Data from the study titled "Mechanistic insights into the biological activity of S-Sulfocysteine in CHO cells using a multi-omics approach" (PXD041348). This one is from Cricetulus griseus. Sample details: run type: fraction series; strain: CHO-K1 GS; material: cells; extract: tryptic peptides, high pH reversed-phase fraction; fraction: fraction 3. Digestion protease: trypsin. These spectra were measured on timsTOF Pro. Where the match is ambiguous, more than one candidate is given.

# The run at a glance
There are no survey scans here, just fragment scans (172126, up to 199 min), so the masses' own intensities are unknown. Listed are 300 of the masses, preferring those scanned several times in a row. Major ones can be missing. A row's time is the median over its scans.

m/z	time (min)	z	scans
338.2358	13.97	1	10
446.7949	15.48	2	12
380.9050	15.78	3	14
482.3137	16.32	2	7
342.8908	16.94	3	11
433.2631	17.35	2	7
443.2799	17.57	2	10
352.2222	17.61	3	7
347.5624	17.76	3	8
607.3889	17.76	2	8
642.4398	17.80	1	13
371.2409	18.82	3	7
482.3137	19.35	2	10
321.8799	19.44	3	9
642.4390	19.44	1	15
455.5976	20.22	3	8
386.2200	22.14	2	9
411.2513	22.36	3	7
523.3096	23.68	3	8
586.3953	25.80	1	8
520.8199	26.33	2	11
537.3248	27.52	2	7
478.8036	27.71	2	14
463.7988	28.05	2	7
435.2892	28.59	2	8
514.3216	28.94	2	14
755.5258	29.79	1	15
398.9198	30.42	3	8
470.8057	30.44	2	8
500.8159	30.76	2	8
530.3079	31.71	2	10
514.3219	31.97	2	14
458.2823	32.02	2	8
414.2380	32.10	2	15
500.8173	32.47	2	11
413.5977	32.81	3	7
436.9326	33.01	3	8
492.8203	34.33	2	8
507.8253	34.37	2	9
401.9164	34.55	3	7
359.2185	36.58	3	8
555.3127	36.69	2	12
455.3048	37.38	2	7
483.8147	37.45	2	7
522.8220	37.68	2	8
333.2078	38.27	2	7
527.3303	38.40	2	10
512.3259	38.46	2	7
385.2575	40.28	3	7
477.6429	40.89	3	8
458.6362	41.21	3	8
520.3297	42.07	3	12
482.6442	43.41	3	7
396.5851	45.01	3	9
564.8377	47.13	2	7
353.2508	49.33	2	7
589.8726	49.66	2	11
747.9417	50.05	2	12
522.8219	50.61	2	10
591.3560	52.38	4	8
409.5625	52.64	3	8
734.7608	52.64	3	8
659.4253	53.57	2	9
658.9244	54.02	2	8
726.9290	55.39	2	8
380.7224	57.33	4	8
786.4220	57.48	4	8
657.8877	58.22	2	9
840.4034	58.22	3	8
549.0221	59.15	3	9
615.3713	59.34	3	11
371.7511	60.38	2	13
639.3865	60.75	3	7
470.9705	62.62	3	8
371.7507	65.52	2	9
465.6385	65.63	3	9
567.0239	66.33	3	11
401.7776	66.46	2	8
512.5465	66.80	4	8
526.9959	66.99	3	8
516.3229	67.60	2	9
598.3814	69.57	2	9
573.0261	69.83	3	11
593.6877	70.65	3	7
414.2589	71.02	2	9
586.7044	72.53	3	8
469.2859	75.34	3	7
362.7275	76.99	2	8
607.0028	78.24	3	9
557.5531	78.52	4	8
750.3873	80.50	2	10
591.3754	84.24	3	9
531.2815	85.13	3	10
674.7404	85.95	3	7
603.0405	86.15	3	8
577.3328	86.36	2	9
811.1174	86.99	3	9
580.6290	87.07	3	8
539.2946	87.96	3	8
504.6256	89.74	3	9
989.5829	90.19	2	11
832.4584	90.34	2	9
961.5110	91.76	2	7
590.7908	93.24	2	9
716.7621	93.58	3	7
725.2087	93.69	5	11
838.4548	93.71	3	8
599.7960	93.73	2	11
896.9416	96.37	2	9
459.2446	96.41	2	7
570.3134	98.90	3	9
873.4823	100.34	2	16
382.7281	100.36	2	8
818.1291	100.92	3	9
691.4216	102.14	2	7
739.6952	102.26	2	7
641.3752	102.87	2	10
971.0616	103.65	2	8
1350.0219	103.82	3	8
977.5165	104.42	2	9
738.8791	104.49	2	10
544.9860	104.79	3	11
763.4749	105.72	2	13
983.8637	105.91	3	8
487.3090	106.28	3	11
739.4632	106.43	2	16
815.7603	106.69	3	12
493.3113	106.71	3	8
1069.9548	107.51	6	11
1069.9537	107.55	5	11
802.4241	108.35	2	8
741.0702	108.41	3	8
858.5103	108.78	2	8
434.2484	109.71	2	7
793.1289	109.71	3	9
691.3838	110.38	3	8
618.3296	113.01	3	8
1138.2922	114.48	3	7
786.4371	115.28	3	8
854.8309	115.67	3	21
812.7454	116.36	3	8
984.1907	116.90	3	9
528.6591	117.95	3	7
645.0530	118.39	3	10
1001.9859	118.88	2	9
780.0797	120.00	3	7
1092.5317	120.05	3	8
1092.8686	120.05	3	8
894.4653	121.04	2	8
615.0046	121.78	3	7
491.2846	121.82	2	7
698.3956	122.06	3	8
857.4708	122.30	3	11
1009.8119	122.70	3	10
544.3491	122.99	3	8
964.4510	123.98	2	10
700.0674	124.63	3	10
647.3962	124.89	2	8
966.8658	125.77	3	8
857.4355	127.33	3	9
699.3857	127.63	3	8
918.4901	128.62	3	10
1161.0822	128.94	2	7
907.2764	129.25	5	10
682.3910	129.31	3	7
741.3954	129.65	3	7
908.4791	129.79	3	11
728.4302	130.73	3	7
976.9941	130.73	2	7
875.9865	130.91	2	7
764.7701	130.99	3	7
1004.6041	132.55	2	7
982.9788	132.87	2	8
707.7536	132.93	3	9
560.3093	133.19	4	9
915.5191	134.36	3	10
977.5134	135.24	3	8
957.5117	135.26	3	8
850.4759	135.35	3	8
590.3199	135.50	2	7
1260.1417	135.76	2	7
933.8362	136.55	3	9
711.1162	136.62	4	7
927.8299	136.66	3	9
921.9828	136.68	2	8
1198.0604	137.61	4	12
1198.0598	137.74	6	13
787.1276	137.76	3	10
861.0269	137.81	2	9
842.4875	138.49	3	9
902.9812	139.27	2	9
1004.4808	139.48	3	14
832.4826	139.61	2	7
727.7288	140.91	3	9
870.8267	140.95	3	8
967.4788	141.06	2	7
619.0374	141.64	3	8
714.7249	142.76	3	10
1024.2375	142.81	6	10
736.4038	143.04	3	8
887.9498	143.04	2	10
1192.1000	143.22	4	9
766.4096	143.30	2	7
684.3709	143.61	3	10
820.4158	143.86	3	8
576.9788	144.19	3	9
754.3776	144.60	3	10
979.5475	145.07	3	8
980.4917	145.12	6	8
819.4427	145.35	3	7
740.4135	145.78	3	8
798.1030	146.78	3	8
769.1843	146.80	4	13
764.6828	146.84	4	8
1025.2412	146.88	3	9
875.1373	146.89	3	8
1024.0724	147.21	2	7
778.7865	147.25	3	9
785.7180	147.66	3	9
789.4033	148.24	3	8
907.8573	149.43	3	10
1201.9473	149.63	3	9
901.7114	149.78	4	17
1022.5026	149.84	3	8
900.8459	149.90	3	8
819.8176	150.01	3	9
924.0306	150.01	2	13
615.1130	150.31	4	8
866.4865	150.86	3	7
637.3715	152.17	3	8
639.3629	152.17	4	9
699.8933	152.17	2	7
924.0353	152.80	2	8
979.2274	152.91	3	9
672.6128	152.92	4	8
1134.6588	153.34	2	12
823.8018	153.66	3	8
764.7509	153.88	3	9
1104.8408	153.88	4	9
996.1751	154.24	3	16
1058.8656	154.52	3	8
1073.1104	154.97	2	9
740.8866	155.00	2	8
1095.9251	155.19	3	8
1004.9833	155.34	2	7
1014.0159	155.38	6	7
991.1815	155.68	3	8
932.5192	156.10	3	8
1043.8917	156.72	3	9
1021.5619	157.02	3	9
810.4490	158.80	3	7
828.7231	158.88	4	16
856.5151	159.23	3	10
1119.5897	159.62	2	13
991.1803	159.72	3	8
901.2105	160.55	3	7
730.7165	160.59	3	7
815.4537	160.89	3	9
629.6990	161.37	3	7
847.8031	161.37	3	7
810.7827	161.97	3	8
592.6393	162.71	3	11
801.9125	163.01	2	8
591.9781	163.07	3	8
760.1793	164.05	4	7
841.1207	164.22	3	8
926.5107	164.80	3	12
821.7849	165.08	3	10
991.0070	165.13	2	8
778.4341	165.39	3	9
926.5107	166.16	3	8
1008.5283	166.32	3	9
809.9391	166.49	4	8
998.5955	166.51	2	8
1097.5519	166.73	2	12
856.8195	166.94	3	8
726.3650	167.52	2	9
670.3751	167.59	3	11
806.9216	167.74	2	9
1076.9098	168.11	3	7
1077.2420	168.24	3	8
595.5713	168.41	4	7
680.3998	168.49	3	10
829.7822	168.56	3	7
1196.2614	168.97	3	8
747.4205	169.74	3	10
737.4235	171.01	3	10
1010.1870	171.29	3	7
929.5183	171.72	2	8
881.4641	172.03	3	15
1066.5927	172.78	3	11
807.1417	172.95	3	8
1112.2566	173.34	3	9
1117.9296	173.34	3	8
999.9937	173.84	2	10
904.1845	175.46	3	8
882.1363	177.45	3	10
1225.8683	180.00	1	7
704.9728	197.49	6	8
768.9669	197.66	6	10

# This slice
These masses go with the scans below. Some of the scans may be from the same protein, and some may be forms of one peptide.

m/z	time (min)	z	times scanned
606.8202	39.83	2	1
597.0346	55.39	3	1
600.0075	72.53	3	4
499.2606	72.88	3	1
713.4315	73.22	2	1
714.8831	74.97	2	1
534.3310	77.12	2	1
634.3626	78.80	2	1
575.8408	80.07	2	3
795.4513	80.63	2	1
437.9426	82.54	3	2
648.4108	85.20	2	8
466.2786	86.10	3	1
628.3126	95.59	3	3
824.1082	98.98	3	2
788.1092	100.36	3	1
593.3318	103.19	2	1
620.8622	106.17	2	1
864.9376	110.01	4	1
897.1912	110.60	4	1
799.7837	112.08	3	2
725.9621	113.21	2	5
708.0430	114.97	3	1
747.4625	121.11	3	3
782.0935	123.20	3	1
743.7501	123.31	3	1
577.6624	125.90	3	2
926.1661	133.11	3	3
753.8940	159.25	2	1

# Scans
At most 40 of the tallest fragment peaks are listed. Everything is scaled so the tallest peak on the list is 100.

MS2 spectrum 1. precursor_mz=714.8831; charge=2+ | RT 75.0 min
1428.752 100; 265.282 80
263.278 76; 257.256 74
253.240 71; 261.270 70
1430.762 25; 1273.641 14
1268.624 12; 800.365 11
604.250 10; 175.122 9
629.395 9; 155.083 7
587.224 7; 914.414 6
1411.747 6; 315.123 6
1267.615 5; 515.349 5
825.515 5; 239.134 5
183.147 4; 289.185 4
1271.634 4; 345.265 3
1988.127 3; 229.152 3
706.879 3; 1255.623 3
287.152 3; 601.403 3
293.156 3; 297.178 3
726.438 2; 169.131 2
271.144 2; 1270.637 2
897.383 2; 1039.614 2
Ions assigned:
m/z 1428.752: precursor
m/z 800.365: y7
m/z 604.250: y5
m/z 175.122: y1
m/z 629.395: b3
m/z 587.224: y5-NH3
m/z 914.414: y8
m/z 515.349: b2
m/z 825.515: b5
m/z 601.403: a3
m/z 726.438: b4
m/z 897.383: y8-NH3
Match: [+304.2071]-PLNPVPGC[+57.0215]DR
Confidence in the match: 0.85
Also possible: n/a
From: Cation-independent mannose-6-phosphate receptor (Igf2r, A0A8C2MX50)

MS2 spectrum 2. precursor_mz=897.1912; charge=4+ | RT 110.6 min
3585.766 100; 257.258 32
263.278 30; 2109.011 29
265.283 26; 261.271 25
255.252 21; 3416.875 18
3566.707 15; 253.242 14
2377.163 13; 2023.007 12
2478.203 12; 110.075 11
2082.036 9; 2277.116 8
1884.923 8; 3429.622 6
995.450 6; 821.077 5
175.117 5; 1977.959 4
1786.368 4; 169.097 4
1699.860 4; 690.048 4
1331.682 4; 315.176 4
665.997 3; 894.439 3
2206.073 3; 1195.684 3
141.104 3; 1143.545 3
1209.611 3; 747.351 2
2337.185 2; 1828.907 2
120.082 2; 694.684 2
Ions assigned:
m/z 3585.766: precursor
m/z 2377.163: b16
m/z 2023.007: b12
m/z 2478.203: b17
m/z 995.450: y8
m/z 175.117: y1
m/z 1195.684: b5
m/z 1209.611: y10
m/z 747.351: y6
m/z 1828.907: b10
m/z 120.082: imm(F)
Match: [+304.2071]-EEAEK[+304.2071]PDFC[+57.0215]NGHSPAVTITFVC[+57.0215]PSER
Confidence in the match: 0.90
Also possible: n/a
From: Cation-independent mannose-6-phosphate receptor (Igf2r, A0A8C2MX50)

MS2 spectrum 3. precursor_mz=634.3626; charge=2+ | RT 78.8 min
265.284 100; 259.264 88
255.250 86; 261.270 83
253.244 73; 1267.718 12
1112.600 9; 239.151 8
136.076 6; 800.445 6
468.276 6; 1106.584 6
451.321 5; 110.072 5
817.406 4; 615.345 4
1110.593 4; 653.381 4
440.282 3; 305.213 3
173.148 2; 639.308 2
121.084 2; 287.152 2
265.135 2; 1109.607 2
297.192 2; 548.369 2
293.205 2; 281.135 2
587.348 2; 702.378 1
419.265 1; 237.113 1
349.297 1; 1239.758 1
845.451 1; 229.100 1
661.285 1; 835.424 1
Ions assigned: no ion series assigned
Match: none found

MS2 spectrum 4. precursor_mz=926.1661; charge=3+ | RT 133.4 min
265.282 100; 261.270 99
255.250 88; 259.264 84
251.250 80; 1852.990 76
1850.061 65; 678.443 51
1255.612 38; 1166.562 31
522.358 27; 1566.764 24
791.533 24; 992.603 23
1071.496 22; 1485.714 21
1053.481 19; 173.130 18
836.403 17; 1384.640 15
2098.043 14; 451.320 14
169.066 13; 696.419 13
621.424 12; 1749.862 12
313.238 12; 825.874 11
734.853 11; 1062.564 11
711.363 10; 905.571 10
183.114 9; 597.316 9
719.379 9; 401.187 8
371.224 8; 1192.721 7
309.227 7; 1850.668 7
Ions assigned:
m/z 1850.061: y16
m/z 678.443: y4
m/z 1255.612: b9
m/z 1166.562: b8-H2O
m/z 522.358: y2
m/z 1566.764: b12-H2O
m/z 791.533: y5
m/z 992.603: y7
m/z 1071.496: b7
m/z 1485.714: b11
m/z 1053.481: b7-H2O
m/z 1384.640: b10
m/z 451.320: y1
m/z 621.424: y3
m/z 711.363: b3
m/z 905.571: y6
m/z 597.316: b2
m/z 1192.721: y9
Match: [+304.2071]-YENSEGSLAETVSISNLGVAK[+304.2071]
Confidence in the match: 0.99
Also possible: n/a
From: Cation-independent mannose-6-phosphate receptor (Igf2r, A0A8C2MX50)

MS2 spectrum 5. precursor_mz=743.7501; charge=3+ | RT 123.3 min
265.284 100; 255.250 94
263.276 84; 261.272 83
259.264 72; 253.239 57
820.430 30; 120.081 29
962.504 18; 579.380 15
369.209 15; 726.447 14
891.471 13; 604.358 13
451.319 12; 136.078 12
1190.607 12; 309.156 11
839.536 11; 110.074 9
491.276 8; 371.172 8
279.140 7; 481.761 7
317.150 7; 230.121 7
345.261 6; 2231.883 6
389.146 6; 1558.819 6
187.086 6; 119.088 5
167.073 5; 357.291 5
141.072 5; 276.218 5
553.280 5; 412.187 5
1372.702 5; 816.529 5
Ions assigned:
m/z 820.430: b5
m/z 120.081: imm(F)
m/z 962.504: b7
m/z 579.380: y2
m/z 726.447: y3
m/z 891.471: b6
m/z 604.358: b3
m/z 451.319: y1
m/z 839.536: y4
m/z 491.276: b2
m/z 1372.702: b11-H2O
Match: [+304.2071]-ADLTDAAQTQALFQK[+304.2071]
Confidence in the match: 0.99
Also possible: n/a
From: GDP-L-fucose synthase (GFUS, Q8K3X2)

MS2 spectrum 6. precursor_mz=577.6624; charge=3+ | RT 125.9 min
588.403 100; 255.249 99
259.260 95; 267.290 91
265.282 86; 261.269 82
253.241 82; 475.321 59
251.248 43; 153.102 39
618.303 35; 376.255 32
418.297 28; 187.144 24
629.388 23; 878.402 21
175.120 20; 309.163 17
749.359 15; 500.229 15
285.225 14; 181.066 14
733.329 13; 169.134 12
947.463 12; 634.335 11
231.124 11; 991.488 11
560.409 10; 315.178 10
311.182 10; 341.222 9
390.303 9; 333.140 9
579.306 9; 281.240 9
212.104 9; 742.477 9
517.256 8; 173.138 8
Ions assigned:
m/z 588.403: b3
m/z 475.321: b2
m/z 618.303: y5
m/z 376.255: b1
m/z 175.120: y1
m/z 500.229: y4-NH3
m/z 733.329: y6
m/z 947.463: y8
m/z 560.409: a3
m/z 517.256: y4
Match: [+304.2071]-AVLPVTLDTPMNR
Confidence in the match: 0.99
Also possible: n/a
From: Dihydropteridine reductase (Qdpr, G3HR10)

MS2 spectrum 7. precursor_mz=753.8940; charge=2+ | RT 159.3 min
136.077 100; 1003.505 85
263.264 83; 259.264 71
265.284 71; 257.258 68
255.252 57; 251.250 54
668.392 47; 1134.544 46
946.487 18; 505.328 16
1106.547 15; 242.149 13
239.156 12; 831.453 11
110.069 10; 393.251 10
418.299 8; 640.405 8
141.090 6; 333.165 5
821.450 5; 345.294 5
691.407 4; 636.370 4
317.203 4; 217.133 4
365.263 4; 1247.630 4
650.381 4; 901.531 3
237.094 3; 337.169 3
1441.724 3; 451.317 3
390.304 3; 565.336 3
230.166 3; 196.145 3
Ions assigned:
m/z 136.077: imm(Y)
m/z 1003.505: b6
m/z 668.392: b3
m/z 1134.544: b7
m/z 946.487: b5
m/z 505.328: b2
m/z 1106.547: a7
m/z 242.149: y2-H2O
m/z 831.453: b4
m/z 418.299: b1
m/z 640.405: a3
m/z 1247.630: b8
m/z 650.381: b3-H2O
m/z 390.304: a1
Match: [+304.2071]-LSYYDGMIQL
Confidence in the match: 0.99
Also possible: n/a
From: Cation-independent mannose-6-phosphate receptor (Igf2r, A0A8C2MX50)

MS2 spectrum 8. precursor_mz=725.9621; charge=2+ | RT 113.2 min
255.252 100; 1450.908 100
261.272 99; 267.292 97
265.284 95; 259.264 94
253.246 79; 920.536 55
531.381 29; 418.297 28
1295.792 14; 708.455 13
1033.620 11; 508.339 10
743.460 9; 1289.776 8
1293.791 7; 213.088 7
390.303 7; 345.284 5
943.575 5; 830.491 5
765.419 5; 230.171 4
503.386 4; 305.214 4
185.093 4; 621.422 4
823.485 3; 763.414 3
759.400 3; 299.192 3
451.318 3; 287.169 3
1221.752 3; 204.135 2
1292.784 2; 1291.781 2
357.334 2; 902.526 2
Ions assigned:
m/z 1450.908: precursor
m/z 920.536: y6
m/z 531.381: b2
m/z 418.297: b1
m/z 708.455: y4
m/z 1033.620: y7
m/z 508.339: y2
m/z 743.460: b4
m/z 390.303: a1
m/z 943.575: b6
m/z 830.491: b5
m/z 503.386: a2
m/z 305.214: intact tag
m/z 621.422: y3
m/z 823.485: y5
m/z 451.318: y1
m/z 902.526: y6-H2O
Match: [+304.2071]-LIPDSIGK[+304.2071]
Confidence in the match: 0.99
Also possible: n/a
From: Small ribosomal subunit protein eS1 (Rps3a, G3HKG8)

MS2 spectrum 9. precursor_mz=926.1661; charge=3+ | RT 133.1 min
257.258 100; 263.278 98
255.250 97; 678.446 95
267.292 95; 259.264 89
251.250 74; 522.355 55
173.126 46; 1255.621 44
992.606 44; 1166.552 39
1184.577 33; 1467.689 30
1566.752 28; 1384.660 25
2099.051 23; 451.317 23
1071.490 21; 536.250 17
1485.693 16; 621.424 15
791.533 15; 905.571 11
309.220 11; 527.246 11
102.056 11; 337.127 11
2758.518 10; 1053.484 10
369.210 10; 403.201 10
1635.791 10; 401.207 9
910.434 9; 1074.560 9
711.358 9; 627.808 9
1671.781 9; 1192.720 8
The same precursor as scan 4 and at about the same time. Recurring here: that scan's y1, y2, y3, y4, y5, y6, y7 and y9.
Ions assigned:
m/z 678.446: y4
m/z 522.355: y2
m/z 1255.621: b9
m/z 992.606: y7
m/z 1166.552: b8-H2O
m/z 1184.577: b8
m/z 1467.689: b11-H2O
m/z 1566.752: b12-H2O
m/z 1384.660: b10
m/z 2099.051: b17
m/z 451.317: y1
m/z 1071.490: b7
m/z 1485.693: b11
m/z 621.424: y3
m/z 791.533: y5
m/z 905.571: y6
m/z 102.056: imm(E)
m/z 1053.484: b7-H2O
m/z 711.358: b3
m/z 1671.781: b13
m/z 1192.720: y9
Match: [+304.2071]-YENSEGSLAETVSISNLGVAK[+304.2071]
Confidence in the match: 0.99
Also possible: n/a
From: Cation-independent mannose-6-phosphate receptor (Igf2r, A0A8C2MX50)

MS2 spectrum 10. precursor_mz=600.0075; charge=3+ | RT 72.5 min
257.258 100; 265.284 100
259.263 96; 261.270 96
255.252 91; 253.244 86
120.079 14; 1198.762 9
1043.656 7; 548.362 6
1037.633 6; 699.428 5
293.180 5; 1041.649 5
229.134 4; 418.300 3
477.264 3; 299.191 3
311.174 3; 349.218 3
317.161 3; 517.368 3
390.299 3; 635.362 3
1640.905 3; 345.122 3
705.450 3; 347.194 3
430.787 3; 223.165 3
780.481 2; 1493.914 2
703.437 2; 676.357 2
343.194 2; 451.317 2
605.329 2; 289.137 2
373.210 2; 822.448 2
Ions assigned:
m/z 120.079: imm(F)
m/z 548.362: y2
m/z 477.264: b2
m/z 430.787: y5^2+
m/z 676.357: b4
m/z 451.317: y1
m/z 605.329: b3
Match: [+304.2071]-GDQAFDVGRPK[+304.2071]
Confidence in the match: 0.90
Also possible: n/a
From: Cation-independent mannose-6-phosphate receptor (Igf2r, A0A8C2MX50)

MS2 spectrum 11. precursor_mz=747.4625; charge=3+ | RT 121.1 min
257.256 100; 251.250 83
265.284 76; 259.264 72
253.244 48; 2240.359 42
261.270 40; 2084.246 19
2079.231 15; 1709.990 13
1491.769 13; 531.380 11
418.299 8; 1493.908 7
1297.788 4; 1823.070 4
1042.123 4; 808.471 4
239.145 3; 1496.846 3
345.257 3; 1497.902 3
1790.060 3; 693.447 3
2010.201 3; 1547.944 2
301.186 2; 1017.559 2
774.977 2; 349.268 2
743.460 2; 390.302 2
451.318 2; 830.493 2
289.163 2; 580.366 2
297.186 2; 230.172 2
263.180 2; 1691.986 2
Compared with scan 8, this peptide measures about 789.46 Da heavier. Recurring here: scan 8's b1, b2, b4, b5 and y1. Moved by the same mass: scan 8's y2 to 1297.788 (y6 here), y4 to 1497.902 (y8 here), y6 to 1709.990 (y10 here), y7 to 1823.070 (y11 here).
Ions assigned:
m/z 2240.359: precursor
m/z 1709.990: y10
m/z 531.380: b2
m/z 418.299: b1
m/z 1297.788: y6
m/z 1823.070: y11
m/z 808.471: y4
m/z 1497.902: y8
m/z 1790.060: b11
m/z 693.447: y3
m/z 1547.944: b9
m/z 743.460: b4
m/z 390.302: a1
m/z 451.318: y1
m/z 830.493: b5
m/z 580.366: y2
m/z 1691.986: y10-H2O
Match: [+304.2071]-LIPDSIGK[+304.2071]DIEK[+304.2071]
Confidence in the match: 0.90
Also possible: n/a
From: Small ribosomal subunit protein eS1 (Rps3a, G3HKG8)

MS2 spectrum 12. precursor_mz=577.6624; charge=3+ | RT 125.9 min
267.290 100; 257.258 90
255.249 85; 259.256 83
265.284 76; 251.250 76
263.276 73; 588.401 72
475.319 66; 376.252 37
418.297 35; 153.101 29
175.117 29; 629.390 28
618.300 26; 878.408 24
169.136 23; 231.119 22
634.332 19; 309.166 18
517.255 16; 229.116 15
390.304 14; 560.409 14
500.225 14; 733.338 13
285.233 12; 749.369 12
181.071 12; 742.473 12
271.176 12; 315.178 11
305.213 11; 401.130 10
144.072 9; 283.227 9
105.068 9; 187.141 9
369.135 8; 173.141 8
The same precursor as scan 6 and at about the same time. Shared peaks include scan 6's b1, b2, b3, y1, y4, y5 and y6.
Ions assigned:
m/z 588.401: b3
m/z 475.319: b2
m/z 376.252: b1
m/z 175.117: y1
m/z 618.300: y5
m/z 517.255: y4
m/z 560.409: a3
m/z 500.225: y4-NH3
m/z 733.338: y6
m/z 305.213: intact tag
Match: [+304.2071]-AVLPVTLDTPMNR
Confidence in the match: 0.99
Also possible: n/a
From: Dihydropteridine reductase (Qdpr, G3HR10)

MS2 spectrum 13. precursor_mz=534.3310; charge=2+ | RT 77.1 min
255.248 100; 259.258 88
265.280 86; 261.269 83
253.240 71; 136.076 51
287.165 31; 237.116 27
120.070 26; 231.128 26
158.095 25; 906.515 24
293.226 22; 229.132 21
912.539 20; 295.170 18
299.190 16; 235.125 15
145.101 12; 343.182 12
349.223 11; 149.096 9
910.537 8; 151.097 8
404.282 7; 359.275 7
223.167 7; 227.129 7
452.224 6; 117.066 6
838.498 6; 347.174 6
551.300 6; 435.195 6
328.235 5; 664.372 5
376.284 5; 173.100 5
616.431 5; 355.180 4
Ions assigned:
m/z 136.076: imm(Y)
m/z 158.095: y1-NH3
m/z 404.282: b1
m/z 452.224: y4
m/z 551.300: y5
m/z 435.195: y4-NH3
m/z 664.372: y6
m/z 376.284: a1
m/z 616.431: b3
Match: [+304.2071]-VLVYGGR
Confidence in the match: 0.55
Also possible: n/a
From: Dihydropteridine reductase (Qdpr, G3HR10), if the peptide is right

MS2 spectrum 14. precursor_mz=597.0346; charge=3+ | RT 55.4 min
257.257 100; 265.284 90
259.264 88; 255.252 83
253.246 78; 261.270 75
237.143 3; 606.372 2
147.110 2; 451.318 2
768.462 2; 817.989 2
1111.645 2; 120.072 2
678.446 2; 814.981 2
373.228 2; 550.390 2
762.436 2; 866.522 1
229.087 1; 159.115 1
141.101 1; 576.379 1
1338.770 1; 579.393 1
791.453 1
Ions assigned:
m/z 451.318: y1
m/z 1111.645: b5
m/z 678.446: y3
m/z 550.390: y2
m/z 866.522: y5
m/z 1338.770: b7
Match: [+304.2071]-K[+304.2071]ADSTQVK[+304.2071]
Confidence in the match: 0.90
Also possible: n/a
From: Cation-independent mannose-6-phosphate receptor (Igf2r, A0A8C2MX50)

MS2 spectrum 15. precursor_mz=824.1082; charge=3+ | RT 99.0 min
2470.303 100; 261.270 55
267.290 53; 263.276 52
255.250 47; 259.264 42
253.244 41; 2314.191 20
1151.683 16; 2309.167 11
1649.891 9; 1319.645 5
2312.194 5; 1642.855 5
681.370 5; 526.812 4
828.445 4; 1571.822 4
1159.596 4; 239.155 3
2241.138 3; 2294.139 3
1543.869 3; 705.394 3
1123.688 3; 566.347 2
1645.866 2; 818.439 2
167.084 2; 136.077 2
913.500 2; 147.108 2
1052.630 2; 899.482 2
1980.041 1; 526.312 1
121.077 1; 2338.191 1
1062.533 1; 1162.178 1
Ions assigned:
m/z 2470.303: precursor
m/z 1151.683: b5
m/z 1319.645: y8
m/z 1642.855: b9
m/z 681.370: y3
m/z 526.812: b4^2+
m/z 828.445: y4
m/z 1571.822: b8
m/z 1123.688: a5
m/z 566.347: y2
m/z 818.439: precursor-NH3^3+
m/z 136.077: imm(Y)
m/z 1052.630: b4
m/z 899.482: y5
m/z 1980.041: y11
m/z 1062.533: y6
Match: [+304.2071]-ADK[+304.2071]EVPC[+57.0215]YAFDDK[+304.2071]
Confidence in the match: 0.90
Also possible: n/a
From: Cation-independent mannose-6-phosphate receptor (Igf2r, A0A8C2MX50)

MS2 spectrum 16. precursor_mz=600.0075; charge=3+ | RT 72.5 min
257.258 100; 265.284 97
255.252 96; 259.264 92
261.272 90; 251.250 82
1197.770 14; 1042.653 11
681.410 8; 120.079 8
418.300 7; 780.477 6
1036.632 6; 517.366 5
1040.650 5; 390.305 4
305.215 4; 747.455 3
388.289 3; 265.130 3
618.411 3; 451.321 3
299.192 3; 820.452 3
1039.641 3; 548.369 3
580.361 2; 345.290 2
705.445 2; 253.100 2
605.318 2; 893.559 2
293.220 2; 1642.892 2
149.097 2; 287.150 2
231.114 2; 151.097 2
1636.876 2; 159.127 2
Same precursor as scan 10 and at about the same time. The peaks in common include scan 10's b3, y1 and y2.
Ions assigned:
m/z 120.079: imm(F)
m/z 305.215: intact tag
m/z 451.321: y1
m/z 548.369: y2
m/z 605.318: b3
Match: [+304.2071]-GDQAFDVGRPK[+304.2071]
Confidence in the match: 0.55
Also possible: [+304.2071]-LTVEENDLEK[+304.2071] 0.15
From: Cation-independent mannose-6-phosphate receptor (Igf2r, A0A8C2MX50), if the peptide is right

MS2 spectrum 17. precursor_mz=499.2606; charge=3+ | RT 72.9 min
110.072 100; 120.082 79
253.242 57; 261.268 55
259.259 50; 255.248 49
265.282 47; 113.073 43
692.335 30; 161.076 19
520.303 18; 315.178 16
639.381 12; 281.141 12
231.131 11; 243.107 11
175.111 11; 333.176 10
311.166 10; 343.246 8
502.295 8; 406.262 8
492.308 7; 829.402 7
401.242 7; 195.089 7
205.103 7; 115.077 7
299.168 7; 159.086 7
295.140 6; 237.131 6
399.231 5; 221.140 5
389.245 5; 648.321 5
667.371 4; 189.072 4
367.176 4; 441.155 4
Ions assigned:
m/z 110.072: imm(H)
m/z 120.082: imm(F)
m/z 692.335: y6
m/z 520.303: b2
m/z 639.381: a3
m/z 502.295: b2-H2O
m/z 406.262: b1
m/z 492.308: a2
m/z 829.402: y7
m/z 389.245: y3
m/z 667.371: b3
m/z 441.155: int(HGMD)
Match: [+304.2071]-TNFHGMDLTR
Confidence in the match: 0.45
Also possible: n/a
From: Small ribosomal subunit protein eS1 (Rps3a, G3HKG8), if the peptide is right

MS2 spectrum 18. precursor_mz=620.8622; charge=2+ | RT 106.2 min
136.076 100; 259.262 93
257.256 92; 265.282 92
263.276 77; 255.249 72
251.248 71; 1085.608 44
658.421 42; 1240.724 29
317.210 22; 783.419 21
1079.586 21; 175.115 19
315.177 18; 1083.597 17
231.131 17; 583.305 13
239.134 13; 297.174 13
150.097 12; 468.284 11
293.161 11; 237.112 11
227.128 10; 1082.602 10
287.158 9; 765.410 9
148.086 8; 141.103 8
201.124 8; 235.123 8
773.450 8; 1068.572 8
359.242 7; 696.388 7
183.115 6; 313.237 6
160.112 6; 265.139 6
Ions assigned:
m/z 136.076: imm(Y)
m/z 658.421: y6
m/z 1240.724: precursor
m/z 783.419: b4
m/z 583.305: b2
m/z 765.410: b4-H2O
m/z 773.450: y7
m/z 359.242: y3
m/z 696.388: b3
Match: [+304.2071]-YDLSVLAR
Confidence in the match: 0.99
Also possible: n/a
From: Cation-independent mannose-6-phosphate receptor (Igf2r, A0A8C2MX50)

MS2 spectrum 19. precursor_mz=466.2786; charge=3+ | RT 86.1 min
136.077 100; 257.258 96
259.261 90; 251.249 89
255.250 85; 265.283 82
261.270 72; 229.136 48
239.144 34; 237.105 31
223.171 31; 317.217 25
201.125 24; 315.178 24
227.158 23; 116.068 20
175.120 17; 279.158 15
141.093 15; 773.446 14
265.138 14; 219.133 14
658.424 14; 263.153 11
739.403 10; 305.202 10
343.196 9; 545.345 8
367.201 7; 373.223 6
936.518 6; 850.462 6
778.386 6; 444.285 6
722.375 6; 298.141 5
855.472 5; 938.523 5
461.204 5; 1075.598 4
Compared with scan 18, the neutral mass is about 156.10 Da heavier. Shared peaks include that scan's y6 and y7. Moved by the same mass: that scan's b2 to 739.403 (b3 here).
Ions assigned:
m/z 136.077: imm(Y)
m/z 175.120: y1
m/z 773.446: y7
m/z 658.424: y6
m/z 739.403: b3
m/z 545.345: y5
m/z 936.518: y8
m/z 722.375: b3-NH3
Match: [+304.2071]-RYDLSVLAR
Confidence in the match: 0.99
Also possible: n/a
From: Cation-independent mannose-6-phosphate receptor (Igf2r, A0A8C2MX50)

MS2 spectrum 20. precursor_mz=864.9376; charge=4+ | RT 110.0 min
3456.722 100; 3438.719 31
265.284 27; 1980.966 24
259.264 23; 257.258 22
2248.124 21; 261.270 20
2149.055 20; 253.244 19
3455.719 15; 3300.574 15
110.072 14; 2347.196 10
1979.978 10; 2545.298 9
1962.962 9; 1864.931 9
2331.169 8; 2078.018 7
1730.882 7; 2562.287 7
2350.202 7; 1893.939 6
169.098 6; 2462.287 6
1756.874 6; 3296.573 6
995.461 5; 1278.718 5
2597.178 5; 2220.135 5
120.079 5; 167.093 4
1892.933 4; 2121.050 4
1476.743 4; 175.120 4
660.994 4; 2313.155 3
Compared with scan 2, this peptide measures about 129.01 Da lighter. Recurring here: that scan's y1 and y8. Shifted by that mass: scan 2's b16 to 2248.124 (b15 here).
Ions assigned:
m/z 3456.722: precursor
m/z 1980.966: b12
m/z 2248.124: b15
m/z 2149.055: b14
m/z 110.072: imm(H)
m/z 2545.298: b18-H2O
m/z 1962.962: b12-H2O
m/z 2331.169: b16-H2O
m/z 2078.018: b13
m/z 1893.939: b11
m/z 1756.874: b10
m/z 995.461: y8
m/z 1278.718: b6
m/z 2220.135: a15
m/z 120.079: imm(F)
m/z 2121.050: a14
m/z 1476.743: y13
m/z 175.120: y1
m/z 660.994: b12^3+
Match: [+304.2071]-EAEK[+304.2071]PDFC[+57.0215]NGHSPAVTITFVC[+57.0215]PSER
Confidence in the match: 0.90
Also possible: n/a
From: Cation-independent mannose-6-phosphate receptor (Igf2r, A0A8C2MX50)

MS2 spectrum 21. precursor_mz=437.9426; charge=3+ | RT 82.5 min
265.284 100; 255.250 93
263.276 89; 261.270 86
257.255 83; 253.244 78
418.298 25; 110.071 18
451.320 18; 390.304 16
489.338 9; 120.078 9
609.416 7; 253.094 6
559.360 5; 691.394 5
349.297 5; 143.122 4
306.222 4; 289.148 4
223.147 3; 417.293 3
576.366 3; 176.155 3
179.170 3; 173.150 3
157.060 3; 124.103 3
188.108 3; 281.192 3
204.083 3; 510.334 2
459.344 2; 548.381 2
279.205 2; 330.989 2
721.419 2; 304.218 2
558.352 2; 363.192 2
Ions assigned:
m/z 418.298: b1
m/z 451.320: y1
m/z 390.304: a1
m/z 489.338: b2
m/z 691.394: b4
m/z 576.366: b3
m/z 558.352: b3-H2O
Match: [+304.2071]-IASDGLK[+304.2071]
Confidence in the match: 0.90
Also possible: n/a
From: Small ribosomal subunit protein eS1 (Rps3a, G3HKG8)

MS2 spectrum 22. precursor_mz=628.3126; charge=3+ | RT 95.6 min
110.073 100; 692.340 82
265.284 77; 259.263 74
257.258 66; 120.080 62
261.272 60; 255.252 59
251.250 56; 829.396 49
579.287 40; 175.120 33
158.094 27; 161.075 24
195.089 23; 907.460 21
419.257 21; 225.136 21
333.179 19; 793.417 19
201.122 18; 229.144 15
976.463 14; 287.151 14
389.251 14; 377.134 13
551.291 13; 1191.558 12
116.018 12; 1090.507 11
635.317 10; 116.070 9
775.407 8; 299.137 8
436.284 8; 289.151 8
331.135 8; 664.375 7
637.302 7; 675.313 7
Ions assigned:
m/z 110.073: imm(H)
m/z 692.340: y6
m/z 120.080: imm(F)
m/z 829.396: y7
m/z 579.287: b2
m/z 175.120: y1
m/z 158.094: y1-NH3
m/z 195.089: int(HG)
m/z 907.460: b5
m/z 419.257: b1
m/z 793.417: b4
m/z 976.463: y8
m/z 389.251: y3
m/z 551.291: a2
m/z 1191.558: y10
m/z 1090.507: y9
m/z 635.317: y5
m/z 775.407: b4-H2O
m/z 664.375: a3
m/z 675.313: y6-NH3
Match: [+304.2071]-NC[+57.0215]LTNFHGMDLTR
Confidence in the match: 0.99
Also possible: n/a
From: Small ribosomal subunit protein eS1 (Rps3a, G3HKG8)

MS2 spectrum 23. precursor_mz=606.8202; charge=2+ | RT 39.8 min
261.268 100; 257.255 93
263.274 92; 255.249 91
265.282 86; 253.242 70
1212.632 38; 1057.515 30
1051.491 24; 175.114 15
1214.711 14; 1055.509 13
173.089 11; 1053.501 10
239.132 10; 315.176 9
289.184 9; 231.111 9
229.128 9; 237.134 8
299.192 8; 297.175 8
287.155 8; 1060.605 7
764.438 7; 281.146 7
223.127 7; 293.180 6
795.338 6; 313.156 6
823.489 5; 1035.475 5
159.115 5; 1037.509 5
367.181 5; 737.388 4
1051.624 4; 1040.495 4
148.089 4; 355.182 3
Ions assigned:
m/z 1212.632: precursor
m/z 764.438: b5
m/z 795.338: y7
Match: [+304.2071]-LTASSNC[+57.0215]R
Confidence in the match: 0.90
Also possible: n/a
From: Cation-independent mannose-6-phosphate receptor (Igf2r, A0A8C2MX50)

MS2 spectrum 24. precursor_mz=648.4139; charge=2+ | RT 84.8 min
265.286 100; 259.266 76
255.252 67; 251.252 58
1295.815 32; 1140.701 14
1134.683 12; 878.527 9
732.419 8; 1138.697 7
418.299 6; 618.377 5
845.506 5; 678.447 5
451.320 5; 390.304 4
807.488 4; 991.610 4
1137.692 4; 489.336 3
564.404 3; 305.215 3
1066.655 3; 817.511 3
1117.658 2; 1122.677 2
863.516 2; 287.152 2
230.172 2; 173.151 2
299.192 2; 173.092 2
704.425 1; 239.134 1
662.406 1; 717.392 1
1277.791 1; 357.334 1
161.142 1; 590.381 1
Ions assigned:
m/z 1295.815: precursor
m/z 878.527: y6
m/z 732.419: b5
m/z 418.299: b1
m/z 845.506: b6
m/z 451.320: y1
m/z 390.304: a1
m/z 807.488: y5
m/z 489.336: b2
m/z 564.404: y2
m/z 305.215: intact tag
m/z 817.511: a6
m/z 704.425: a5
Match: [+304.2071]-IAADGLK[+304.2071]
Confidence in the match: 0.50
Also possible: n/a
From: a variant or close relative of Small ribosomal subunit protein eS1 (Rps3a, G3HKG8), if the peptide is right

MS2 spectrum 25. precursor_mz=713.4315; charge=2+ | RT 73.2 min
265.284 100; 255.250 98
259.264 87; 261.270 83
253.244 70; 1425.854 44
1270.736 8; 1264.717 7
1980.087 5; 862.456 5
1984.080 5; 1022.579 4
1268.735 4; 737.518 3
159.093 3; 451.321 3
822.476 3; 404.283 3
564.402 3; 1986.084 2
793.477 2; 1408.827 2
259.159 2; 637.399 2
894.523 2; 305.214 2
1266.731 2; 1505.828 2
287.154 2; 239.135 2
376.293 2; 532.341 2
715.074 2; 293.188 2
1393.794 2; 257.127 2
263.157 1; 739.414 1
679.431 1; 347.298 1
Ions assigned:
m/z 1425.854: precursor
m/z 862.456: b5
m/z 1022.579: y6
m/z 451.321: y1
m/z 404.283: b1
m/z 564.402: y2
m/z 793.477: y4
m/z 894.523: y5
m/z 305.214: intact tag
m/z 532.341: b2
m/z 679.431: y3
Match: [+304.2071]-VQTNDLK[+304.2071]
Confidence in the match: 0.90
Also possible: n/a
From: Small ribosomal subunit protein eS1 (Rps3a, G3HKG8)

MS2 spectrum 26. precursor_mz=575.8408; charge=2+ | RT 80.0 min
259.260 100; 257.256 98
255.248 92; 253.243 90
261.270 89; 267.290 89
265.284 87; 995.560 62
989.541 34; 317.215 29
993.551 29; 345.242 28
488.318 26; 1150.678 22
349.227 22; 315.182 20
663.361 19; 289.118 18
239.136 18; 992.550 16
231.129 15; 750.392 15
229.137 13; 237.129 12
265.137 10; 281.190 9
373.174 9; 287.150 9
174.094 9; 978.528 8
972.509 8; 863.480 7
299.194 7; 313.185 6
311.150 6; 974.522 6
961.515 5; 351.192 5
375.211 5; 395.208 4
Ions assigned:
m/z 488.318: y4
m/z 1150.678: precursor
m/z 663.361: b4
m/z 750.392: b5
m/z 863.480: b6
Match: [+304.2071]-SVGDSLLR
Confidence in the match: 0.90
Also possible: n/a
From: Cation-independent mannose-6-phosphate receptor (Igf2r, A0A8C2MX50)

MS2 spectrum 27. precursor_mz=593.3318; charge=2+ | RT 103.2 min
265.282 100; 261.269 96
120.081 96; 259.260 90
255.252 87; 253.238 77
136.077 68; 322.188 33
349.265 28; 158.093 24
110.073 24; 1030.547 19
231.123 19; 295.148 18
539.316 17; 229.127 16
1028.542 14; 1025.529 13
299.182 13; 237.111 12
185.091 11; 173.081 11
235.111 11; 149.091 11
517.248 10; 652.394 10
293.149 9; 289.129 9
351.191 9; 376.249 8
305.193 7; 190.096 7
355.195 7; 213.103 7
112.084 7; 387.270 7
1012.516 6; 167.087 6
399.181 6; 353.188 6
Ions assigned:
m/z 120.081: imm(F)
m/z 136.077: imm(Y)
m/z 322.188: y2
m/z 158.093: y1-NH3
m/z 539.316: b2
m/z 517.248: y4-NH3
m/z 652.394: b3
m/z 376.249: b1
Match: [+304.2071]-AYLPDFR
Confidence in the match: 0.85
Also possible: n/a
From: GDP-L-fucose synthase (GFUS, Q8K3X2)

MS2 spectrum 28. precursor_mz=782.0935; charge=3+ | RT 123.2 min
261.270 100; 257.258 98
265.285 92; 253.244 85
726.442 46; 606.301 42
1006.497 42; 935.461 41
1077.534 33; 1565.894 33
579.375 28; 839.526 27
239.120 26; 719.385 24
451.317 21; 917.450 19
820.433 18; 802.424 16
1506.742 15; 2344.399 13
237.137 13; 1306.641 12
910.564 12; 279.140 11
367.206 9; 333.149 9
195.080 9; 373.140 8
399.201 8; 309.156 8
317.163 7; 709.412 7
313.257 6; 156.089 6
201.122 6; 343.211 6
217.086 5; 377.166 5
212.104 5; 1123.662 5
Relative to scan 5, this peptide measures about 115.03 Da heavier. Shared peaks include that scan's y1, y2, y3 and y4. Shifted by that mass: that scan's b2 to 606.301 (b3 here), b3 to 719.385 (b4 here), b5 to 935.461 (b6 here), b6 to 1006.497 (b7 here), b7 to 1077.534 (b8 here).
Ions assigned:
m/z 726.442: y3
m/z 606.301: b3
m/z 1006.497: b7
m/z 935.461: b6
m/z 1077.534: b8
m/z 579.375: y2
m/z 839.526: y4
m/z 719.385: b4
m/z 451.317: y1
m/z 917.450: b6-H2O
m/z 820.433: b5
m/z 802.424: b5-H2O
m/z 1306.641: b10
m/z 910.564: y5
m/z 709.412: y3-NH3
Match: [+304.2071]-DADLTDAAQTQALFQK[+304.2071]
Confidence in the match: 0.99
Also possible: n/a
From: GDP-L-fucose synthase (GFUS, Q8K3X2)

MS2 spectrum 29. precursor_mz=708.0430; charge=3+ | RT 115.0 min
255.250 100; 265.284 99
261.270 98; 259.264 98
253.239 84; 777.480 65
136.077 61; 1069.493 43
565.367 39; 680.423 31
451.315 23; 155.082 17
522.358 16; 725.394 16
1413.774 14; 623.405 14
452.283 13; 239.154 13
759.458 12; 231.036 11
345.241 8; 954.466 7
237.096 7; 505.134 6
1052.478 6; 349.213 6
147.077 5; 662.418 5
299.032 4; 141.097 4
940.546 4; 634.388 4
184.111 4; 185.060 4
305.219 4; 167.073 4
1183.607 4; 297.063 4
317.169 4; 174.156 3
Ions assigned:
m/z 777.480: y5
m/z 136.077: imm(Y)
m/z 1069.493: b6
m/z 565.367: b2
m/z 680.423: y4
m/z 451.315: y1
m/z 522.358: y2
m/z 725.394: b3
m/z 623.405: y3
m/z 452.283: b1
m/z 954.466: b5
m/z 505.134: int(C[+57.0215]NDD)
m/z 1052.478: b6-NH3
m/z 662.418: y4-H2O
m/z 940.546: y6
Match: [+304.2071]-FIC[+57.0215]NDDIYPGTAK[+304.2071]
Confidence in the match: 0.99
Also possible: n/a
From: Cation-independent mannose-6-phosphate receptor (Igf2r, A0A8C2MX50)

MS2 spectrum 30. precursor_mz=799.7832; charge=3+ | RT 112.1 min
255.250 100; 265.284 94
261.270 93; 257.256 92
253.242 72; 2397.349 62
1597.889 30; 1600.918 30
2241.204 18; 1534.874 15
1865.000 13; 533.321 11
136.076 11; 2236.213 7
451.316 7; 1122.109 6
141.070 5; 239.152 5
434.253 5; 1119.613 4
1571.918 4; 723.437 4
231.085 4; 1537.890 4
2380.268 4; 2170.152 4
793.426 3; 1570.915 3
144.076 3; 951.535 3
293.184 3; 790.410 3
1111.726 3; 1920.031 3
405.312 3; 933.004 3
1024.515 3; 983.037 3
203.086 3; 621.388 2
Ions assigned:
m/z 1865.000: y10
m/z 533.321: b2
m/z 136.076: imm(Y)
m/z 451.316: y1
m/z 434.253: b1
m/z 790.410: b4
m/z 1111.726: y4
m/z 933.004: y10^2+
m/z 1024.515: b6
Match: [+304.2071]-EVPC[+57.0215]YAFDDK[+304.2071]LK[+304.2071]
Confidence in the match: 0.90
Also possible: n/a
From: Cation-independent mannose-6-phosphate receptor (Igf2r, A0A8C2MX50)

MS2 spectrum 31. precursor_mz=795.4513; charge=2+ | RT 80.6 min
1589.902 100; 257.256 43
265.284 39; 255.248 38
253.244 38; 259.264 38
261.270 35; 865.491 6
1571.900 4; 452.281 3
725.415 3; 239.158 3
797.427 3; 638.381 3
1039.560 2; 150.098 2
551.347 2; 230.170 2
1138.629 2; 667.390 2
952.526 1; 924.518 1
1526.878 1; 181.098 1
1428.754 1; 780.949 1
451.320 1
Ions assigned:
m/z 1589.902: precursor
m/z 865.491: y5
m/z 452.281: b1
m/z 725.415: b4
m/z 638.381: b3
m/z 1039.560: y7
m/z 551.347: b2
m/z 1138.629: y8
m/z 667.390: y3
m/z 952.526: y6
m/z 451.320: y1
Match: [+304.2071]-FVSSPTSEK[+304.2071]
Confidence in the match: 0.90
Also possible: n/a
From: Cation-independent mannose-6-phosphate receptor (Igf2r, A0A8C2MX50)

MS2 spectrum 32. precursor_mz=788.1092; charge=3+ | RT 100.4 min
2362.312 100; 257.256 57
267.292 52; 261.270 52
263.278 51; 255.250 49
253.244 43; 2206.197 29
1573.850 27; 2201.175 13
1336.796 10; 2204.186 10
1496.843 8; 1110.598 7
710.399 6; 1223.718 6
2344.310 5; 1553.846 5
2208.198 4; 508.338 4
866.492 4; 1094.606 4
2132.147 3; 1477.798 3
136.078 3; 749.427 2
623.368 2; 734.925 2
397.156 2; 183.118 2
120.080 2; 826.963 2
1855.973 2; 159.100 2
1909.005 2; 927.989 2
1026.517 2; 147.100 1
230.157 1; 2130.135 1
Ions assigned:
m/z 2362.312: precursor
m/z 1336.796: b6
m/z 1496.843: b7
m/z 710.399: y4
m/z 1223.718: b5
m/z 1553.846: b8
m/z 508.338: y2
m/z 866.492: y6
m/z 623.368: y3
m/z 826.963: b9^2+
m/z 927.989: b11^2+
m/z 1026.517: y7
Match: [+304.2071]-EK[+304.2071]EDLLC[+57.0215]GVSDGK[+304.2071]
Confidence in the match: 0.90
Also possible: n/a
From: Cation-independent mannose-6-phosphate receptor (Igf2r, A0A8C2MX50)

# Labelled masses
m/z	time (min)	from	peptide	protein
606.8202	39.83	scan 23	[+304.2071]-LTASSNC[+57.0215]R	Igf2r
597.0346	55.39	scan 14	[+304.2071]-K[+304.2071]ADSTQVK[+304.2071]	Igf2r
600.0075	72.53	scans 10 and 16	[+304.2071]-GDQAFDVGRPK[+304.2071]	Igf2r
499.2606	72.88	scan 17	[+304.2071]-TNFHGMDLTR (only a guess)	Rps3a, if the peptide is right
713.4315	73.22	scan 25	[+304.2071]-VQTNDLK[+304.2071]	Rps3a
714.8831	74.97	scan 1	[+304.2071]-PLNPVPGC[+57.0215]DR	Igf2r
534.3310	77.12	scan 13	[+304.2071]-VLVYGGR (uncertain)	Qdpr, if the peptide is right
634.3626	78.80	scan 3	unknown	-
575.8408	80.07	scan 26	[+304.2071]-SVGDSLLR	Igf2r
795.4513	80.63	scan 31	[+304.2071]-FVSSPTSEK[+304.2071]	Igf2r
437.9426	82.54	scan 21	[+304.2071]-IASDGLK[+304.2071]	Rps3a
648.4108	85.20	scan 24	[+304.2071]-IAADGLK[+304.2071] (only a guess)	a variant or close relative of Rps3a, if the peptide is right
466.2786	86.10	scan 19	[+304.2071]-RYDLSVLAR	Igf2r
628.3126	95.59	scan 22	[+304.2071]-NC[+57.0215]LTNFHGMDLTR	Rps3a
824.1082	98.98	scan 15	[+304.2071]-ADK[+304.2071]EVPC[+57.0215]YAFDDK[+304.2071]	Igf2r
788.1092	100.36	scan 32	[+304.2071]-EK[+304.2071]EDLLC[+57.0215]GVSDGK[+304.2071]	Igf2r
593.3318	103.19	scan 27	[+304.2071]-AYLPDFR	GFUS
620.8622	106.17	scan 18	[+304.2071]-YDLSVLAR	Igf2r
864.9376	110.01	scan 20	[+304.2071]-EAEK[+304.2071]PDFC[+57.0215]NGHSPAVTITFVC[+57.0215]PSER	Igf2r
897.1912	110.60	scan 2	[+304.2071]-EEAEK[+304.2071]PDFC[+57.0215]NGHSPAVTITFVC[+57.0215]PSER	Igf2r
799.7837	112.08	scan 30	[+304.2071]-EVPC[+57.0215]YAFDDK[+304.2071]LK[+304.2071]	Igf2r
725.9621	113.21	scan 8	[+304.2071]-LIPDSIGK[+304.2071]	Rps3a
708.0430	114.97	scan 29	[+304.2071]-FIC[+57.0215]NDDIYPGTAK[+304.2071]	Igf2r
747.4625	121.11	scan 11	[+304.2071]-LIPDSIGK[+304.2071]DIEK[+304.2071]	Rps3a
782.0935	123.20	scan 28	[+304.2071]-DADLTDAAQTQALFQK[+304.2071]	GFUS
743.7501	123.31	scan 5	[+304.2071]-ADLTDAAQTQALFQK[+304.2071]	GFUS
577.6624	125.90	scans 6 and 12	[+304.2071]-AVLPVTLDTPMNR	Qdpr
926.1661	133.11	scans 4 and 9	[+304.2071]-YENSEGSLAETVSISNLGVAK[+304.2071]	Igf2r
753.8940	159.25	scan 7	[+304.2071]-LSYYDGMIQL	Igf2r

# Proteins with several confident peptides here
- Scans 1, 2, 4, 7, 9, 10, 14, 15, 18, 19, 20, 23, 26, 29, 30, 31 and 32: 16 peptides of Cation-independent mannose-6-phosphate receptor (Igf2r, A0A8C2MX50). These scans cover residues 95-102, 168-182, 239-249, 267-292, 300-307, 386-393, 469-481, 483-491, 551-559, 698-707, 816-825, 834-854 and 1038-1050 of its 2491 residues. Scan 16 may belong here too.
- Scans 5, 27 and 28: 3 peptides of GDP-L-fucose synthase (GFUS, Q8K3X2). These scans cover residues 45-60 and 291-297 of its 321 residues.
- Scans 8, 11, 21, 22 and 25: 5 peptides of Small ribosomal subunit protein eS1 (Rps3a, G3HKG8). These scans cover residues 57-63, 95-107, 176-182 and 188-199 of its 264 residues. Scans 17 and 24 may belong here too.